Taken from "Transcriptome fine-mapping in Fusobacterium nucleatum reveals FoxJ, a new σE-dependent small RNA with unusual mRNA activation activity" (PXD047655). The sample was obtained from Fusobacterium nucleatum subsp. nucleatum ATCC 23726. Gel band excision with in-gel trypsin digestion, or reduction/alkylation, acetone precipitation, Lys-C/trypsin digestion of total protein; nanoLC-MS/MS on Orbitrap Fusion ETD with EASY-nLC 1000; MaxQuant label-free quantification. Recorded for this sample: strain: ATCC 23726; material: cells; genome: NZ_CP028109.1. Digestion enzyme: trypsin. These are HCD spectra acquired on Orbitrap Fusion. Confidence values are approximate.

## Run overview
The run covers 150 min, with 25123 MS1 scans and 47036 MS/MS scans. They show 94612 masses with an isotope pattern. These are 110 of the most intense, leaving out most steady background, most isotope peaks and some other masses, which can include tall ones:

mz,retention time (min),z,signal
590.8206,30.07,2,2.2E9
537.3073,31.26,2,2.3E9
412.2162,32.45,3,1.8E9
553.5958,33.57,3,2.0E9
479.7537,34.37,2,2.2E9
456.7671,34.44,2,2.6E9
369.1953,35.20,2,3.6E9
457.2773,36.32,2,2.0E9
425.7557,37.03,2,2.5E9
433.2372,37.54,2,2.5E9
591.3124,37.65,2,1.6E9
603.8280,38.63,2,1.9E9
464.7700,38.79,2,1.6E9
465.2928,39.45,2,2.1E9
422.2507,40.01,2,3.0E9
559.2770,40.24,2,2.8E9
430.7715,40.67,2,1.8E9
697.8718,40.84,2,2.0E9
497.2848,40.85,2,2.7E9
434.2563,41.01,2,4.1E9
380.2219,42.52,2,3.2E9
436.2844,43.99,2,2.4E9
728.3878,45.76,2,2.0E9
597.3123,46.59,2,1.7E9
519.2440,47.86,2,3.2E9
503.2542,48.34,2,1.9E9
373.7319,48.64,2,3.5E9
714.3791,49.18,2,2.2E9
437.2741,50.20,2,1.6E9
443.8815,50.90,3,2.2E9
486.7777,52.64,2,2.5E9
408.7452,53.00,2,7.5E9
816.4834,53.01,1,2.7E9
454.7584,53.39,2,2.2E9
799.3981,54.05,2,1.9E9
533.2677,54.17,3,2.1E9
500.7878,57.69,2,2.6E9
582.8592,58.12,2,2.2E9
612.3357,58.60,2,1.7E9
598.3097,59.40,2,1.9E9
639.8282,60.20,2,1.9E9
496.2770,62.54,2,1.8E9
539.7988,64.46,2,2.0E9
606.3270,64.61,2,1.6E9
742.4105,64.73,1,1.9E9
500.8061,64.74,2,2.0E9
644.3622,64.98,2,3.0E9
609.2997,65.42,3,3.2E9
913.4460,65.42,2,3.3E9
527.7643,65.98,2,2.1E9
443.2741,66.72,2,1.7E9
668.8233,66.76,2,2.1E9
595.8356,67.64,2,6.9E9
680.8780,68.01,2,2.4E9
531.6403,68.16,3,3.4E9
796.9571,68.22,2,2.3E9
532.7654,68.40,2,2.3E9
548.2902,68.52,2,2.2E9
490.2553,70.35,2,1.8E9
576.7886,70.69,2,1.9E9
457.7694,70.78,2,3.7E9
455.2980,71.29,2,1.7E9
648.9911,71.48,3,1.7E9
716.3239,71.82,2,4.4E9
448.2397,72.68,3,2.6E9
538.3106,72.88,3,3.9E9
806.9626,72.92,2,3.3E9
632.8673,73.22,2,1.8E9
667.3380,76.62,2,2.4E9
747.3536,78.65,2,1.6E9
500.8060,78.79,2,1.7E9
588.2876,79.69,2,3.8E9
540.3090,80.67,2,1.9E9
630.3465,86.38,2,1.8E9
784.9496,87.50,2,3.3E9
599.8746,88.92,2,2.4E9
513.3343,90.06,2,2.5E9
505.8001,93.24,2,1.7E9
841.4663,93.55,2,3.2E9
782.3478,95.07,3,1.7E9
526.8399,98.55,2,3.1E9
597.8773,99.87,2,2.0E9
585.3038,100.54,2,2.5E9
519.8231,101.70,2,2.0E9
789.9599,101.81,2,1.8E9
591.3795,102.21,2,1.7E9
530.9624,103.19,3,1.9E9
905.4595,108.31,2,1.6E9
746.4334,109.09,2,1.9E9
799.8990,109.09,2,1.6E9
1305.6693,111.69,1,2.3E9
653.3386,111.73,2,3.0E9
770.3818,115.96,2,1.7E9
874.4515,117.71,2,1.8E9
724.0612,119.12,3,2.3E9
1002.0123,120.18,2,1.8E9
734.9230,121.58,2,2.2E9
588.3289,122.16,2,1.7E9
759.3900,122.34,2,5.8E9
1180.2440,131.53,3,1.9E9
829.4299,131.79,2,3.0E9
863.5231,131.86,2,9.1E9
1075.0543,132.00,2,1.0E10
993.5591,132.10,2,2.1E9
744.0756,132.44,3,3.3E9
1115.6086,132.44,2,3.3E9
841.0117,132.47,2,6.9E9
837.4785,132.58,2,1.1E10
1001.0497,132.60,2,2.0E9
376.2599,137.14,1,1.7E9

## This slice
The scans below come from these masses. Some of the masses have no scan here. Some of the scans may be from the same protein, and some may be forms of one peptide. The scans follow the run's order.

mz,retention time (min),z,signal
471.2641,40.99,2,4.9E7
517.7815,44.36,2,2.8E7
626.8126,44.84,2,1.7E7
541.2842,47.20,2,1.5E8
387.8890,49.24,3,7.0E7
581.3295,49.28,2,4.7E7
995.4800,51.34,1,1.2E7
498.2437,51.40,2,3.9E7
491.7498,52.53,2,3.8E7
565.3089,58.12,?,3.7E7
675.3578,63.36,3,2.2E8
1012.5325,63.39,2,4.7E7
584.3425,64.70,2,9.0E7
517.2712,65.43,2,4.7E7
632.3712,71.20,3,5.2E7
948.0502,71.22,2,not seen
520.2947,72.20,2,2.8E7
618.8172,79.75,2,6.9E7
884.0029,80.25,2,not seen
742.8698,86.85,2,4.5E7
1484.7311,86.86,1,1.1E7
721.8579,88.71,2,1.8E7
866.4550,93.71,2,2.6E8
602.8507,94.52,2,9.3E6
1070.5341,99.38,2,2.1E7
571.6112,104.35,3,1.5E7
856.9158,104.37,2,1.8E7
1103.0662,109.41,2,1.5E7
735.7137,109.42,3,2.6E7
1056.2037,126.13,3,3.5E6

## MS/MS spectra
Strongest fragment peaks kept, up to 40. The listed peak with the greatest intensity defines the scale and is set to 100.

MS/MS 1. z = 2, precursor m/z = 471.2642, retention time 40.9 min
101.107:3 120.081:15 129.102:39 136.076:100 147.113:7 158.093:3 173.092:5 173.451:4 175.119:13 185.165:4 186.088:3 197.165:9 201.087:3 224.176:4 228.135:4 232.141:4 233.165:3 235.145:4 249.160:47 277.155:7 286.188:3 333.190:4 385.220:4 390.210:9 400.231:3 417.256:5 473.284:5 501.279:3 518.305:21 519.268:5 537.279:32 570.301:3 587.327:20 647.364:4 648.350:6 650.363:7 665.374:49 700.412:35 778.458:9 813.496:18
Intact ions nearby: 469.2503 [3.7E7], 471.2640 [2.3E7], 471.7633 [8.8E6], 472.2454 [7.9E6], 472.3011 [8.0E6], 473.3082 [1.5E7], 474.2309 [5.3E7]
Peak annotations: 147.113 y1 +K; 417.256 y3 +NR; 518.305 y4 +T; 665.374 y5 +F; 333.190 y5++; 778.458 y6 +L; 277.155 b2 +YL; 129.102 y1-H2O; 286.188 y2-NH3; 400.231 y3-NH3; 501.279 y4-NH3; 647.364 y5-H2O; 648.350 y5-NH3; 249.160 a2; 519.268 internal FTNR; 101.107 immonium K; 120.081 immonium F; 136.076 immonium Y
Assignment: YLFTNRK (99%)
From: Autotransporter beta-domain protein (HMPREF0397_0697, D5RBW2)
Likely co-fragmented peptide: KLINANIR, 2+, precursor 471.30. Ions: 175.119 y1; 473.284 y4; 587.327 y5; 700.412 y6; 813.496 y7

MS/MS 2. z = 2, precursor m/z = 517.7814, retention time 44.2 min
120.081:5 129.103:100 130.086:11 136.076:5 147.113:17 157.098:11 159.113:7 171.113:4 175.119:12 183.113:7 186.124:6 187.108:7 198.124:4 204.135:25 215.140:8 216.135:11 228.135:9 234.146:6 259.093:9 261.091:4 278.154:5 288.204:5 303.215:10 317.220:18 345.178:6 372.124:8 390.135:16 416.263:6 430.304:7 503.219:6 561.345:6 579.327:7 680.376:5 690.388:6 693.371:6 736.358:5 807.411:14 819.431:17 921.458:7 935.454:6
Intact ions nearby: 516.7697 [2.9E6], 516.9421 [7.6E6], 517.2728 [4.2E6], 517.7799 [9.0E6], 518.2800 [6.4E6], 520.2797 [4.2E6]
Peak annotations: 147.113 y1 +K; 204.135 y2 +G; 317.220 y3 +L; 430.304 y4 +L; 561.345 y5 +M; 690.388 y6 +E; 819.431 y7 +E; 216.135 b2 +SK; 345.178 b3 +E; 129.103 y1-H2O; 130.086 y1-NH3; 186.124 y2-H2O; 187.108 y2-NH3; 198.124 b2-H2O; 372.124 internal EEM-H2O; 390.135 internal EEM; 503.219 internal EEML
Assignment: SKEEMLLGK (99%)
From: Autotransporter beta-domain protein (HMPREF0397_0697, D5RBW2)
Likely co-fragmented peptide: LNNNYQLR, 2+, precursor 517.77. Ions: 175.119 y1; 228.135 b2; 288.204 y2; 416.263 y3; 579.327 y4; 693.371 y5; 807.411 y6; 921.458 y7

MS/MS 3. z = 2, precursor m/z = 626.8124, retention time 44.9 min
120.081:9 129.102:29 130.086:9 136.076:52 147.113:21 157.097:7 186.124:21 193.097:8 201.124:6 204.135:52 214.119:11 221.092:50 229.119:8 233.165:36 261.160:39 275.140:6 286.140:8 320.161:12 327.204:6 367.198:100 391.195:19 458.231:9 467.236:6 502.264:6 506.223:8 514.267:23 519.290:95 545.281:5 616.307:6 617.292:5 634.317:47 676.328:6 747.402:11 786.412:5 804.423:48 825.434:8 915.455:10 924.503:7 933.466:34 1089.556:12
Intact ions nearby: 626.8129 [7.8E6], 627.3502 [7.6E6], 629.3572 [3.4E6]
Peak annotations: 147.113 y1 +K; 519.290 y4 +SRE; 634.317 y5 +D; 747.402 y6 +L; 804.423 y7 +G; 933.466 y8 +E; 467.236 y8++; 1089.556 y10 +GV; 545.281 y10++; 221.092 b2 +YG; 320.161 b3 +V; 506.223 b5 +EG; 129.102 y1-H2O; 130.086 y1-NH3; 502.264 y4-NH3; 616.307 y5-H2O; 617.292 y5-NH3; 786.412 y7-H2O; 915.455 y8-H2O; 458.231 y8-H2O++; 193.097 a2; 157.097 internal GV; 201.124 internal VE-CO; 229.119 internal VE; 286.140 internal GVE; 136.076 immonium Y
Assignment: YGVEGLDSREK (99%)
From: Autotransporter beta-domain protein (HMPREF0397_0697, D5RBW2) (or a close relative)

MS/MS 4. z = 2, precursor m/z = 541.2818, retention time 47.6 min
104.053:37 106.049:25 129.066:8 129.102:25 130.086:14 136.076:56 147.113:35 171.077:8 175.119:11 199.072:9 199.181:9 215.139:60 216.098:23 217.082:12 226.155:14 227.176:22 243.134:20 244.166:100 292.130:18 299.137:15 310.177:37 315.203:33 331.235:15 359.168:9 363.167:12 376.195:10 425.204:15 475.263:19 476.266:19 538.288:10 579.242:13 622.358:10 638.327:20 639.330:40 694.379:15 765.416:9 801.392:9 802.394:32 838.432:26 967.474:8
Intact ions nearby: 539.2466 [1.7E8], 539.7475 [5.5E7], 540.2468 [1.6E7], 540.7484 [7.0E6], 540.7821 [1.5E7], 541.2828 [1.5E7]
Peak annotations: 147.113 y1 +K; 310.177 y2 +Y; 425.204 y3 +D; 538.288 y4 +I; 694.379 y6 +GV; 765.416 y7 +A; 216.098 b2 +TN; 129.102 y1-H2O; 130.086 y1-NH3; 199.072 b2-NH3; 299.137 b3-H2O; 136.076 immonium Y
Assignment: TNTAGVIDYK (99%)
From: Autotransporter beta-domain protein (HMPREF0397_0697, D5RBW2)
Likely co-fragmented peptide: LESEYQAIK, 2+, precursor 540.78. Ions: 243.134 b2; 331.235 y3; 622.358 y5; 838.432 y7; 967.474 y8

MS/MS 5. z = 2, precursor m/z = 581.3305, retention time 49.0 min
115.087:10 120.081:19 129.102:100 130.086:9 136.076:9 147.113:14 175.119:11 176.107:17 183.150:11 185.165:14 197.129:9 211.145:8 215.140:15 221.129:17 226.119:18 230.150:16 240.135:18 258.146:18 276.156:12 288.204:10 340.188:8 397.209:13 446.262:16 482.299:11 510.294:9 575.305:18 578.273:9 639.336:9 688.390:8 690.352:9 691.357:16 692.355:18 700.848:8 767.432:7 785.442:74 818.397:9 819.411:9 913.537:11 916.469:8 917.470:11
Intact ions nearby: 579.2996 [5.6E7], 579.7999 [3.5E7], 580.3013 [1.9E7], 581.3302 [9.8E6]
Peak annotations: 147.113 y1 +K; 276.156 y2 +E; 446.262 y4 +GL; 575.305 y5 +E; 688.390 y6 +I; 785.442 y7 +P; 913.537 y8 +K; 129.102 y1-H2O; 130.086 y1-NH3; 258.146 y2-H2O; 767.432 y7-H2O; 221.129 a2; 340.188 internal PIE; 397.209 internal PIEG; 510.294 internal PIEGL; 639.336 internal PIEGLE; 120.081 immonium F
Assignment: FTKPIEGLEK (99%)
From: Autotransporter beta-domain protein (HMPREF0397_0697, D5RBW2)

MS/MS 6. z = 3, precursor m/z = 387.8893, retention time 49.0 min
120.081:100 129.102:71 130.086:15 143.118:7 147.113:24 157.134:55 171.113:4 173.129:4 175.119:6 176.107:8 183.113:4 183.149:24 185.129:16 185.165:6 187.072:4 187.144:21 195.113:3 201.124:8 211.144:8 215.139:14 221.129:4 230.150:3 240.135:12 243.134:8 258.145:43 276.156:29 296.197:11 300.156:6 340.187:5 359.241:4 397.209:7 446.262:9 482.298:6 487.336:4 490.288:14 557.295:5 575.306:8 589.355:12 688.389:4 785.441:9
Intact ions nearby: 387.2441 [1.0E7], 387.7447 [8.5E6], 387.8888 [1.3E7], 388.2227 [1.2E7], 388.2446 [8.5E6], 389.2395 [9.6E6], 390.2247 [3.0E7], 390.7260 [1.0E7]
Same neutral mass as scan 5, in a different charge state and at about the same time. The peaks in common include scan 5's y1, y2, y4, y5, y6 and y7.
Peak annotations: 147.113 y1 +K; 276.156 y2 +E; 446.262 y4 +GL; 575.306 y5 +E; 688.389 y6 +I; 785.441 y7 +P; 129.102 y1-H2O; 130.086 y1-NH3; 258.145 y2-H2O; 557.295 y5-H2O; 221.129 a2; 143.118 internal GL-CO; 171.113 internal GL; 183.149 internal PI-CO; 187.072 internal EG; 211.144 internal PI; 215.139 internal IE-CO; 230.150 internal TK; 243.134 internal IE; 300.156 internal IEG; 340.187 internal PIE; 397.209 internal PIEG; 120.081 immonium F
Assignment: FTKPIEGLEK (99%)
From: Autotransporter beta-domain protein (HMPREF0397_0697, D5RBW2)

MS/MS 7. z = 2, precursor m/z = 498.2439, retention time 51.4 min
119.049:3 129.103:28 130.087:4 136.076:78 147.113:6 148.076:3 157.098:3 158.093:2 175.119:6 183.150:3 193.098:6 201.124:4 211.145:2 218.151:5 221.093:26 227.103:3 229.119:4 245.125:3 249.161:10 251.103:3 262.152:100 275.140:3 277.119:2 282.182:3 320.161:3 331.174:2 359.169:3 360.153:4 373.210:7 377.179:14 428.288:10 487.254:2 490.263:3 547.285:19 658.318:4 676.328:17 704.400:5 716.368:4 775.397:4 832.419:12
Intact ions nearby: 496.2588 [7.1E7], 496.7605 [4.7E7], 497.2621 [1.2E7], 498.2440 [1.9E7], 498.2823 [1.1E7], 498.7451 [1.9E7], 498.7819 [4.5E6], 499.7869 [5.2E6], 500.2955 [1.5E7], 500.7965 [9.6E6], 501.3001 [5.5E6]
Against scan 3, this peptide measures about 257.14 Da lighter. Recurring here: that scan's b2 and b3. Shifted by that mass: scan 3's y4 to 262.152 (y2 here), y5 to 377.179 (y3 here), y6 to 490.263 (y4 here), y7 to 547.285 (y5 here), y8 to 676.328 (y6 here).
Peak annotations: 175.119 y1 +R; 262.152 y2 +S; 377.179 y3 +D; 490.263 y4 +L; 547.285 y5 +G; 676.328 y6 +E; 775.397 y7 +V; 832.419 y8 +G; 221.093 b2 +YG; 320.161 b3 +V; 158.093 y1-NH3; 245.125 y2-NH3; 359.169 y3-H2O; 360.153 y3-NH3; 658.318 y6-H2O; 193.098 a2; 129.103 internal GV-CO; 157.098 internal GV; 201.124 internal VE-CO; 229.119 internal VE; 136.076 immonium Y
Assignment: YGVEGLDSR (99%)
From: Autotransporter beta-domain protein (HMPREF0397_0697, D5RBW2) (or a close relative)

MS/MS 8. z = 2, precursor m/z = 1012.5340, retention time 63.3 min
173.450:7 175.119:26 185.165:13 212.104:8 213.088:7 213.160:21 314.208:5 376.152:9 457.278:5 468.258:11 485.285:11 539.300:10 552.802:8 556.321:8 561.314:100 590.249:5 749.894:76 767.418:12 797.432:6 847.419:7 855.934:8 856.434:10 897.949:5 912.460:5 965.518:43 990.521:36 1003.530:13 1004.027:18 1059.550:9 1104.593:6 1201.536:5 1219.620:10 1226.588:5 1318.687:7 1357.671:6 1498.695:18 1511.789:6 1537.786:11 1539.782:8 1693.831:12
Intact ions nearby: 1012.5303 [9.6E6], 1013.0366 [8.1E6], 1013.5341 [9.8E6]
Peak annotations: 175.119 y1 +R; 485.285 y4 +PNV; 556.321 y5 +A; 767.418 y7 +PN; 965.518 y9 +PT; 561.314 y10++ +R; 749.894 y13++ +YVD; 855.934 y15++ +PD; 213.160 b2 +VL; 314.208 b3 +T; 1059.550 b9; 1539.782 b14; 468.258 y4-NH3; 539.300 y5-NH3; 1104.593 y10-NH3; 552.802 y10-NH3++; 1219.620 y11-NH3; 1318.687 y12-NH3; 1693.831 y15-NH3; 847.419 y15-NH3++; 897.949 y16-NH3++; 185.165 a2; 1511.789 a14; 1003.530 prec-H2O++; 1004.027 prec-NH3++; 212.104 internal PN; 213.088 internal PD; 376.152 internal PDY; 590.249 internal PDYVD; 856.434 y15++ iso1
Assignment: VLTPDYVDRPTPNAPNVR (99%)
From: Autotransporter beta-domain protein (HMPREF0397_0697, D5RBW2)

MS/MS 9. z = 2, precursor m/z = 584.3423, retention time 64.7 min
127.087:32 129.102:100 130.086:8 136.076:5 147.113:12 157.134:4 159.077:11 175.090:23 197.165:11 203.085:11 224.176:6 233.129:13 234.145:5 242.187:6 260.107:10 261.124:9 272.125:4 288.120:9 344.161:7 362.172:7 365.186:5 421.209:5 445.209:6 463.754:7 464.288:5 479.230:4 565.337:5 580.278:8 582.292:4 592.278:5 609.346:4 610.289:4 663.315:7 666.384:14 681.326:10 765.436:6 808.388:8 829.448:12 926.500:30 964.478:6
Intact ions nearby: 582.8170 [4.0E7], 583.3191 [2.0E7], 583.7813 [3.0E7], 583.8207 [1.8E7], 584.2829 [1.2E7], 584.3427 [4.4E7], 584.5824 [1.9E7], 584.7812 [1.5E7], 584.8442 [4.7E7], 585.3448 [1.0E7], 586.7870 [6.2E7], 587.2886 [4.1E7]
Peak annotations: 147.113 y1 +K; 464.288 y4 +FAV; 565.337 y5 +T; 666.384 y6 +T; 829.448 y7 +Y; 926.500 y8 +P; 463.754 y8++; 242.187 b2 +KI; 129.102 y1-H2O; 130.086 y1-NH3; 224.176 b2-H2O; 344.161 internal PYT-H2O; 362.172 internal PYT; 421.209 internal TTFA; 610.289 internal PYTTF; 681.326 internal PYTTFA; 136.076 immonium Y
Assignment: KIPYTTFAVK (99%)
From: Autotransporter beta-domain protein (HMPREF0397_0697, D5RBW2)
Likely co-fragmented peptide: AMGVDITNMSK, 2+, precursor 583.78. Ions: 203.085 b2; 234.145 y2; 260.107 b3; 365.186 y3; 479.230 y4; 580.278 y5; 808.388 y7; 964.478 y9

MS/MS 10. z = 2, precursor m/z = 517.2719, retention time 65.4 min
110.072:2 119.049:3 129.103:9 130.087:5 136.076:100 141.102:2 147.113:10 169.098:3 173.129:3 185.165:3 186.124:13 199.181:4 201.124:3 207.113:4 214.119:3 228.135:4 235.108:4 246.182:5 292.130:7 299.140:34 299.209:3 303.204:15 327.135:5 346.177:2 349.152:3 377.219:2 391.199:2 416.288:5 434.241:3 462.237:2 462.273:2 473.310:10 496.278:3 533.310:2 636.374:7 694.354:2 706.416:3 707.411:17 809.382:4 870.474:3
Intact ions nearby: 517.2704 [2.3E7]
Peak annotations: 147.113 y1 +K; 246.182 y2 +V; 303.204 y3 +G; 416.288 y4 +I; 473.310 y5 +G; 636.374 y6 +Y; 707.411 y7 +A; 870.474 y8 +Y; 327.135 b2 +YY; 129.103 y1-H2O; 130.087 y1-NH3; 299.140 a2; 207.113 internal YA-CO; 228.135 internal GIG; 235.108 internal YA; 292.130 internal AYG; 391.199 internal YGIG; 136.076 immonium Y
Assignment: YYAYGIGVK (99%)
From: Autotransporter beta-domain protein (HMPREF0397_0697, D5RBW2)

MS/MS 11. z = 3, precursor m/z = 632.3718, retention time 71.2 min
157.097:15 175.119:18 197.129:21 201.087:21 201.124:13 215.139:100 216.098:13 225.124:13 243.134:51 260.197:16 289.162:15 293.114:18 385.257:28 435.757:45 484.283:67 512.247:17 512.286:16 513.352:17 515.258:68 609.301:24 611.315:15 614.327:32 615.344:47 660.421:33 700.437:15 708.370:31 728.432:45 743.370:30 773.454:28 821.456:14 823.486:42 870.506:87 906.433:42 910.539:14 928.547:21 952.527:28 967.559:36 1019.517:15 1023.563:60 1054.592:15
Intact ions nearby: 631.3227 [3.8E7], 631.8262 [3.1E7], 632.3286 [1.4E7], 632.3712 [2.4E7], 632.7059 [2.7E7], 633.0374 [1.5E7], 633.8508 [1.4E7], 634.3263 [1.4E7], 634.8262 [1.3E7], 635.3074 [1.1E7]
Peak annotations: 260.197 y2 +IK; 773.454 y8; 870.506 y9 +P; 435.757 y9++; 967.559 y10 +P; 484.283 y10++; 1054.592 y11 +S; 615.344 b6; 728.432 b7 +I; 928.547 b9 +LS; 910.539 b9-H2O; 700.437 a7; 512.247 internal PGATNA
Assignment: KLGTSQILSPPGATNAVIK (90%)
From: Autotransporter beta-domain protein (HMPREF0397_0697, D5RBW2)
Likely co-fragmented peptide: ELLYEVPEGGR, 2+, precursor 631.33. Ions: 175.119 y1; 243.134 b2; 289.162 y3; 515.258 y5; 614.327 y6; 743.370 y7; 906.433 y8; 1019.517 y9

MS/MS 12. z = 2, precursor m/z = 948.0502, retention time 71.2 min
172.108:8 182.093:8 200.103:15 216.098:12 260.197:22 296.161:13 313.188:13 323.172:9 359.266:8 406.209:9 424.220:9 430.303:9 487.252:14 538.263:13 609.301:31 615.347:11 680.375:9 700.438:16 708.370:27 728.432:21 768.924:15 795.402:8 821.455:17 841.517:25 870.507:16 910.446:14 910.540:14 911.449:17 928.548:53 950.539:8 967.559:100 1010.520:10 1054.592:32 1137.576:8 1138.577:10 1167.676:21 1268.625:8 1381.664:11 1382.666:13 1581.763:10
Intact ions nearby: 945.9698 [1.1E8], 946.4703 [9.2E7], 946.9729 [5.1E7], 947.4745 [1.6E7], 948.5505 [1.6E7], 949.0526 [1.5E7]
Same neutral mass as scan 11, in a different charge state and at about the same time. Shared peaks include that scan's b6, b7, b9, y2, y9, y10 and y11.
Peak annotations: 260.197 y2 +IK; 359.266 y3 +V; 430.303 y4 +A; 870.507 y9; 967.559 y10 +P; 1054.592 y11 +S; 1167.676 y12 +L; 615.347 b6; 728.432 b7 +I; 841.517 b8 +L; 928.548 b9 +S; 768.924 b16++; 950.539 y10-NH3; 910.540 b9-H2O; 700.438 a7; 216.098 internal SQ; 323.172 internal PPGA; 424.220 internal PPGAT; 538.263 internal PPGATN
Assignment: KLGTSQILSPPGATNAVIK (90%)
From: Autotransporter beta-domain protein (HMPREF0397_0697, D5RBW2)

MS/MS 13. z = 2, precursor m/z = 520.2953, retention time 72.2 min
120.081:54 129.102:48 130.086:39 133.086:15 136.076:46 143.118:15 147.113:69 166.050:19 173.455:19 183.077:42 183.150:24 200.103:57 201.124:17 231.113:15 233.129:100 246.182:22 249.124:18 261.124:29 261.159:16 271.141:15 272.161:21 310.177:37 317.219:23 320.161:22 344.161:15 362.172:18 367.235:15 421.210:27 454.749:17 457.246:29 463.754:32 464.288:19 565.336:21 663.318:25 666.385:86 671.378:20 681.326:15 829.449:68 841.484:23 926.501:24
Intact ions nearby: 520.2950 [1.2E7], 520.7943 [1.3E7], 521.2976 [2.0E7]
Relative to scan 9, the neutral mass is about 128.09 Da lighter. Shared peaks include that scan's y1, y4, y5, y6, y7, y8 and y8++.
Peak annotations: 147.113 y1 +K; 246.182 y2 +V; 317.219 y3 +A; 464.288 y4 +F; 565.336 y5 +T; 666.385 y6 +T; 829.449 y7 +Y; 926.501 y8 +P; 463.754 y8++; 129.102 y1-H2O; 130.086 y1-NH3; 454.749 y8-H2O++; 457.246 b4-H2O; 183.150 a2; 231.113 internal TF-H2O; 233.129 internal PY-CO; 249.124 internal TF; 261.124 internal PY; 320.161 internal TFA; 344.161 internal PYT-H2O; 362.172 internal PYT; 421.210 internal TTFA; 681.326 internal PYTTFA; 120.081 immonium F; 136.076 immonium Y
Assignment: IPYTTFAVK (99%)
From: Autotransporter beta-domain protein (HMPREF0397_0697, D5RBW2)

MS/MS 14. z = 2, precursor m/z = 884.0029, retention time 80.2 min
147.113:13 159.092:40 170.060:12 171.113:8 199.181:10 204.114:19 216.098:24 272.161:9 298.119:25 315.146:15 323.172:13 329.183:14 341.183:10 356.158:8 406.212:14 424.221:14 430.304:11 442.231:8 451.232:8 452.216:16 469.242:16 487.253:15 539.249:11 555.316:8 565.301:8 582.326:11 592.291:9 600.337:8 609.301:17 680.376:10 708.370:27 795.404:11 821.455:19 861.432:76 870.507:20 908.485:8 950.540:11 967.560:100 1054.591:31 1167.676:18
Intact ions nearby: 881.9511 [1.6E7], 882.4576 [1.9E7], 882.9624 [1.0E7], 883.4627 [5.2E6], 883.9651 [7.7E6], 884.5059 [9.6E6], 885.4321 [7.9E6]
Relative to scan 12, the neutral mass is about 128.09 Da lighter. Shared peaks include that scan's y4, y9, y10, y11 and y12. Moved by the same mass: scan 12's b6 to 487.253 (b5 here), b7 to 600.337 (b6 here).
Peak annotations: 147.113 y1 +K; 430.304 y4 +AVI; 870.507 y9; 967.560 y10 +P; 1054.591 y11 +S; 1167.676 y12 +L; 171.113 b2 +LG; 272.161 b3 +T; 487.253 b5 +SQ; 600.337 b6 +I; 950.540 y10-NH3; 341.183 b4-H2O; 469.242 b5-H2O; 582.326 b6-H2O; 323.172 internal PPGA; 329.183 internal SQI; 424.221 internal PPGAT
Assignment: LGTSQILSPPGATNAVIK (99%)
From: Autotransporter beta-domain protein (HMPREF0397_0697, D5RBW2)

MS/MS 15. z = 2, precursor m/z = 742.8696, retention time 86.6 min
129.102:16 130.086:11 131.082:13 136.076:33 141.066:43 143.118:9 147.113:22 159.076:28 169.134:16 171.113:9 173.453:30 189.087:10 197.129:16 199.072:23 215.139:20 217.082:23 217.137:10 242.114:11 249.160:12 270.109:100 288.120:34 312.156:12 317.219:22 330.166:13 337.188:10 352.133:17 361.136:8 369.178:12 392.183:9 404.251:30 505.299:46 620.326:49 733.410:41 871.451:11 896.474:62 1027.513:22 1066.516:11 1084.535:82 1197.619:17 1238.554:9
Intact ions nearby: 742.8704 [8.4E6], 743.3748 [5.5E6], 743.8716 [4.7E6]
Peak annotations: 147.113 y1 +K; 317.219 y3 +GI; 404.251 y4 +S; 505.299 y5 +T; 620.326 y6 +D; 733.410 y7 +I; 896.474 y8 +Y; 1027.513 y9 +M; 1084.535 y10 +G; 1197.619 y11 +L; 159.076 b2 +AS; 288.120 b3 +E; 129.102 y1-H2O; 130.086 y1-NH3; 1066.516 y10-H2O; 141.066 b2-H2O; 270.109 b3-H2O; 131.082 a2; 143.118 internal LG-CO; 171.113 internal LG; 189.087 internal TS; 199.072 internal SE-H2O; 217.082 internal SE; 312.156 internal SEL-H2O; 330.166 internal SEL; 352.133 internal GMY; 361.136 internal DTSG; 392.183 internal YID; 136.076 immonium Y
Assignment: ASELGMYIDTSGIK (99%)
From: Autotransporter beta-domain protein (HMPREF0397_0697, D5RBW2)

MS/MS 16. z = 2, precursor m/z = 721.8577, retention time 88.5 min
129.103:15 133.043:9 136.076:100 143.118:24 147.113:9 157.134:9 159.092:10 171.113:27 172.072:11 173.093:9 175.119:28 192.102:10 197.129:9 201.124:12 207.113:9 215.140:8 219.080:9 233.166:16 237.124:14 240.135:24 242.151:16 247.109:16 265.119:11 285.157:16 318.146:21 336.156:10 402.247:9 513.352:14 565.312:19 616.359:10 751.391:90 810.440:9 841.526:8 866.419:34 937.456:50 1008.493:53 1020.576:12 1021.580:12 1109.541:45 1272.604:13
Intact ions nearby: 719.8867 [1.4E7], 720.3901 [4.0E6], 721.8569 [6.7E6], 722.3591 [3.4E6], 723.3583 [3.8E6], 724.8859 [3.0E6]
Peak annotations: 175.119 y1 +R; 402.247 y3 +NL; 565.312 y4 +Y; 751.391 y5 +W; 866.419 y6 +D; 937.456 y7 +A; 1008.493 y8 +A; 1109.541 y9 +T; 1272.604 y10 +Y; 171.113 b2 +VA; 143.118 a2; 173.093 internal TA; 237.124 internal YT-CO; 247.109 internal YT-H2O; 265.119 internal YT; 318.146 internal AYT-H2O; 336.156 internal AYT; 136.076 immonium Y; 159.092 immonium W
Assignment: VAYTAADWYNLR (99%)
From: Autotransporter beta-domain protein (HMPREF0397_0697, D5RBW2)

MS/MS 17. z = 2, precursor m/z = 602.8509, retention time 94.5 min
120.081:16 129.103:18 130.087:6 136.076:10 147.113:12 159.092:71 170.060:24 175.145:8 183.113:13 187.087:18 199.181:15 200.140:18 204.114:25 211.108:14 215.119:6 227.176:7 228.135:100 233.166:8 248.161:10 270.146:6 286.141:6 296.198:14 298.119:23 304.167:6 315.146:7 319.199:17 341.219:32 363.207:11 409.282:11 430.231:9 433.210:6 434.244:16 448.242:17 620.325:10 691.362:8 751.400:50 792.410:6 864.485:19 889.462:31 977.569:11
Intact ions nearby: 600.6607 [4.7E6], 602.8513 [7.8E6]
Peak annotations: 147.113 y1 +K; 248.161 y2 +T; 319.199 y3 +A; 448.242 y4 +E; 751.400 y7 +FGV; 864.485 y8 +I; 977.569 y9 +L; 228.135 b2 +IN; 341.219 b3 +L; 129.103 y1-H2O; 130.087 y1-NH3; 430.231 y4-H2O; 211.108 b2-NH3; 200.140 a2; 199.181 internal LI-CO; 227.176 internal LI; 286.141 internal GVE; 304.167 internal FGV; 433.210 internal FGVE; 120.081 immonium F
Assignment: INLIFGVEATK (99%)
From: Autotransporter beta-domain protein (HMPREF0397_0697, D5RBW2)

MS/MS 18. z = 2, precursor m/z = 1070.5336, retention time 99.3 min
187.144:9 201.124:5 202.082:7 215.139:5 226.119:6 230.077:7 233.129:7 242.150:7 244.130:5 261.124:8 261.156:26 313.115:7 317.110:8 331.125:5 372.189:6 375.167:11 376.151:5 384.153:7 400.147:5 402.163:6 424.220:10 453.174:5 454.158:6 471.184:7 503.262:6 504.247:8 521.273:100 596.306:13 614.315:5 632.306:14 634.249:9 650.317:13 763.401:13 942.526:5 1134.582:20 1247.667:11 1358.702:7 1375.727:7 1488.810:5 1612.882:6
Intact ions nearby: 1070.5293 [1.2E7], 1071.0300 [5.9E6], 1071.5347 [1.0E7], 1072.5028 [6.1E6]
Peak annotations: 261.156 y2 +NK; 424.220 y3 +Y; 521.273 y4 +P; 650.317 y5 +E; 763.401 y6 +L; 1134.582 y10; 1247.667 y11 +I; 1375.727 y12 +Q; 1488.810 y13 +I; 244.130 y2-NH3; 503.262 y4-H2O; 504.247 y4-NH3; 632.306 y5-H2O; 1358.702 y12-NH3; 634.249 b6-H2O; 202.082 internal SN; 230.077 internal NN(+0.98); 233.129 internal PY-CO; 242.150 internal IQ; 261.124 internal PY; 313.115 internal NN(+0.98)T-H2O; 317.110 internal SNN(+0.98); 331.125 internal NN(+0.98)T; 372.189 internal IGSN; 375.167 internal PYN; 402.163 internal NN(+0.98)TA
Assignment: YSNN(+0.98)TAIQIGSNILEPYNK (55%) or YSN(+0.98)NTAIQIGSNILEPYNK (40%)
The fragments leave the site open.
From: Autotransporter beta-domain protein (HMPREF0397_0697, D5RBW2)

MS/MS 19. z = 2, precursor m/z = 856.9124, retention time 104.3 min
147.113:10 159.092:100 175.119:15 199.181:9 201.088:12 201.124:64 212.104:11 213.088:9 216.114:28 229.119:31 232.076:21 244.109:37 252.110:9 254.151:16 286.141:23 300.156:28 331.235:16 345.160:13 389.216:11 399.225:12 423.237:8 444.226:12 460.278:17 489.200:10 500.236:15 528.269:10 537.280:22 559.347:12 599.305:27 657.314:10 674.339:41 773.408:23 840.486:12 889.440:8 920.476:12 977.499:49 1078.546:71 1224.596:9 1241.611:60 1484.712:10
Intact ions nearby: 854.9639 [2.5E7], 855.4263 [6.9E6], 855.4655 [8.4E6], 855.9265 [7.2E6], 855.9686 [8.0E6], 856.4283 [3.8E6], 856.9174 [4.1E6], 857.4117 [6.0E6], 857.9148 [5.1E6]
Peak annotations: 175.119 y1 +R; 423.237 y3 +TF; 537.280 y4 +N; 674.339 y5 +H; 773.408 y6 +V; 920.476 y7 +F; 977.499 y8 +G; 1078.546 y9 +T; 1241.611 y10 +Y; 1484.712 y12 +GW; 229.119 b2 +DI; 286.141 b3 +G; 657.314 y5-NH3; 201.124 a2; 216.114 internal GW-CO; 244.109 internal GW; 252.110 internal HN; 159.092 immonium W
Assignment: DIGWYTGFVHNTFR (99%)
From: Autotransporter beta-domain protein (HMPREF0397_0697, D5RBW2)

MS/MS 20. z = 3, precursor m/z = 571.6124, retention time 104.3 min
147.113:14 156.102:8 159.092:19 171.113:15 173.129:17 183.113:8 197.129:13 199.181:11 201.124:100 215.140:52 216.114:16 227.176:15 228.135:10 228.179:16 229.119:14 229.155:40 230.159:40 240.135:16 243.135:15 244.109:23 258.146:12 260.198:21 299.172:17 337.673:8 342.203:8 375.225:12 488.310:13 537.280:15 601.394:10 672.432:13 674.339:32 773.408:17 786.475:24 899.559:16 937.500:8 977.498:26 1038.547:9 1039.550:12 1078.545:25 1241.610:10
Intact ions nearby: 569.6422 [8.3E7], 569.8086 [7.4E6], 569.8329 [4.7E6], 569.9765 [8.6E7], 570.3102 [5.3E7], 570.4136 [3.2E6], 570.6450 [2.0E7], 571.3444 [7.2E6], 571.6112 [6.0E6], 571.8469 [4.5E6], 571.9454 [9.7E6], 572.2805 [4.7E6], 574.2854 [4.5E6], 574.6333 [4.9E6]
Same neutral mass as scan 19, at another charge and at about the same time. Recurring here: scan 19's b2, y4, y5, y6, y8, y9 and y10.
Peak annotations: 537.280 y4; 674.339 y5 +H; 337.673 y5++; 773.408 y6 +V; 977.498 y8 +GF; 1078.545 y9 +T; 1241.610 y10 +Y; 229.119 b2 +DI; 201.124 a2; 258.146 a3; 159.092 immonium W
Assignment: DIGWYTGFVHNTFR (99%)
From: Autotransporter beta-domain protein (HMPREF0397_0697, D5RBW2)
Likely co-fragmented peptide: EIINALLDIK, 2+, precursor 571.34. Ions: 147.113 y1; 243.135 b2; 260.198 y2; 375.225 y3; 488.310 y4; 601.394 y5; 672.432 y6; 786.475 y7; 899.559 y8

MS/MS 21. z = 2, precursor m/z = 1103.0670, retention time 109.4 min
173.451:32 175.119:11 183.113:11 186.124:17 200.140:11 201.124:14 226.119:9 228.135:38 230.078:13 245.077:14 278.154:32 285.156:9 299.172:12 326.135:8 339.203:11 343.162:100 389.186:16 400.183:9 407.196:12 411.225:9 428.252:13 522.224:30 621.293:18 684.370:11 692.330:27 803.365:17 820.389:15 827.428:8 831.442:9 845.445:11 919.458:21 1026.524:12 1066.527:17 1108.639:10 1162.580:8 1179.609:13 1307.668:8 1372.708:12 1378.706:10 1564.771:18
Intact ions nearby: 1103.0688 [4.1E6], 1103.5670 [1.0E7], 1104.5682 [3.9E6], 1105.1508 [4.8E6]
Peak annotations: 278.154 y2 +MK; 407.196 y3 +E; 522.224 y4 +D; 621.293 y5 +V; 692.330 y6 +A; 820.389 y7 +Q; 919.458 y8 +V; 1066.527 y9 +F; 1179.609 y10 +L; 1307.668 y11 +Q; 1378.706 y12 +A; 1564.771 y14 +GE; 228.135 b2 +LN; 343.162 b3 +D; 827.428 b8; 1026.524 b10 +AQ; 389.186 y3-H2O; 803.365 y7-NH3; 1162.580 y10-NH3; 326.135 b3-NH3; 684.370 b13-H2O++; 200.140 a2; 186.124 internal GK; 230.078 internal ND; 245.077 internal DE; 299.172 internal VQA; 400.183 internal NDIG
Assignment: LNDIGKGEAQLFVQAVDEMK (99%)
From: Autotransporter beta-domain protein (HMPREF0397_0697, D5RBW2)

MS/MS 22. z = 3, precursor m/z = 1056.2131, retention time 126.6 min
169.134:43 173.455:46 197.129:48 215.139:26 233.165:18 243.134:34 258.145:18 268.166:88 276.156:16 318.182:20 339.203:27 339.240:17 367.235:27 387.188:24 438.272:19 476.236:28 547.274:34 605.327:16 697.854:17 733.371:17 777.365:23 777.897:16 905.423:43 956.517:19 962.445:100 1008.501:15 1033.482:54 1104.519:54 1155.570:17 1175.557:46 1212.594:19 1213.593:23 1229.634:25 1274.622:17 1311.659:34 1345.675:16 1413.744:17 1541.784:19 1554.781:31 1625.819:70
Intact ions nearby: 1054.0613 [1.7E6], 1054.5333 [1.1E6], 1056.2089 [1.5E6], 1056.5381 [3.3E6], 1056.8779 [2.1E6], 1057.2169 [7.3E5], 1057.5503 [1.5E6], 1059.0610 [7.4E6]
Peak annotations: 605.327 y6; 956.517 y9 +THI; 1229.634 y11 +C(+57.02)I; 1413.744 y13 +AI; 318.182 b3 +FLG; 233.165 a2
Assignment: FLGLSEIPKPDDAADALAIC(+57.02)ITHINSLGSK (60%)
From: Crossover junction endodeoxyribonuclease RuvC (ruvC, Q8RGS0), if the peptide is right

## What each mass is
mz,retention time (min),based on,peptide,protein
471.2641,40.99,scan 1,YLFTNRK,Autotransporter beta-domain protein (D5RBW2)
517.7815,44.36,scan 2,SKEEMLLGK,Autotransporter beta-domain protein (D5RBW2)
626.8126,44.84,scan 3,YGVEGLDSREK,Autotransporter beta-domain protein (D5RBW2) (or a close relative)
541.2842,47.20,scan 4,TNTAGVIDYK,Autotransporter beta-domain protein (D5RBW2)
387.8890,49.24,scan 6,FTKPIEGLEK,Autotransporter beta-domain protein (D5RBW2)
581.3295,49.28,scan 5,FTKPIEGLEK,Autotransporter beta-domain protein (D5RBW2)
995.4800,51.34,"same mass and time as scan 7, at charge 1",YGVEGLDSR,Autotransporter beta-domain protein (D5RBW2) (or a close relative)
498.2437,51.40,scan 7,YGVEGLDSR,Autotransporter beta-domain protein (D5RBW2) (or a close relative)
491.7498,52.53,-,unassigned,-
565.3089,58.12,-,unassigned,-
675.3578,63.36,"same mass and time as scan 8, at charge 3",VLTPDYVDRPTPNAPNVR,Autotransporter beta-domain protein (D5RBW2)
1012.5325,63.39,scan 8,VLTPDYVDRPTPNAPNVR,Autotransporter beta-domain protein (D5RBW2)
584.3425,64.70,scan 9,KIPYTTFAVK,Autotransporter beta-domain protein (D5RBW2)
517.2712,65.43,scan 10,YYAYGIGVK,Autotransporter beta-domain protein (D5RBW2)
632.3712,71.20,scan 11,KLGTSQILSPPGATNAVIK,Autotransporter beta-domain protein (D5RBW2)
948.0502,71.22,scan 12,KLGTSQILSPPGATNAVIK,Autotransporter beta-domain protein (D5RBW2)
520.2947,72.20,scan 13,IPYTTFAVK,Autotransporter beta-domain protein (D5RBW2)
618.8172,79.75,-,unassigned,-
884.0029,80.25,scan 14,LGTSQILSPPGATNAVIK,Autotransporter beta-domain protein (D5RBW2)
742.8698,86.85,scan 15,ASELGMYIDTSGIK,Autotransporter beta-domain protein (D5RBW2)
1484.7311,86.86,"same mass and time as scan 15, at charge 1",ASELGMYIDTSGIK,Autotransporter beta-domain protein (D5RBW2)
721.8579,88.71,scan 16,VAYTAADWYNLR,Autotransporter beta-domain protein (D5RBW2)
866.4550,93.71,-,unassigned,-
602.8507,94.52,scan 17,INLIFGVEATK,Autotransporter beta-domain protein (D5RBW2)
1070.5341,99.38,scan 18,YSNN(+0.98)TAIQIGSNILEPYNK (site uncertain),Autotransporter beta-domain protein (D5RBW2)
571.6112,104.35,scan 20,DIGWYTGFVHNTFR,Autotransporter beta-domain protein (D5RBW2)
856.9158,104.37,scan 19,DIGWYTGFVHNTFR,Autotransporter beta-domain protein (D5RBW2)
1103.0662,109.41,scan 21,LNDIGKGEAQLFVQAVDEMK,Autotransporter beta-domain protein (D5RBW2)
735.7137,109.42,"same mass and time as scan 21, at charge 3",LNDIGKGEAQLFVQAVDEMK,Autotransporter beta-domain protein (D5RBW2)
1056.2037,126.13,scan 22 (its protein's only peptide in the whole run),FLGLSEIPKPDDAADALAIC(+57.02)ITHINSLGSK (uncertain),"ruvC, if the peptide is right (rests on one peptide)"

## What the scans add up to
- Scans 1, 2, 3, 4, 5, 6, 7, 8, 9, 10, 11, 12, 13, 14, 15, 16, 17, 18, 19, 20 and 21: 18 peptides of Autotransporter beta-domain protein (HMPREF0397_0697, D5RBW2). These scans cover residues 1675-1693, 1698-1715, 1737-1760, 1767-1796, 1839-1848, 1864-1874, 1880-1899, 1949-1958, 1978-1991, 1998-2006, 2053-2061, 2123-2129 and 2155-2166 of its 2214 residues. 2 of the peptides could also come from a close relative.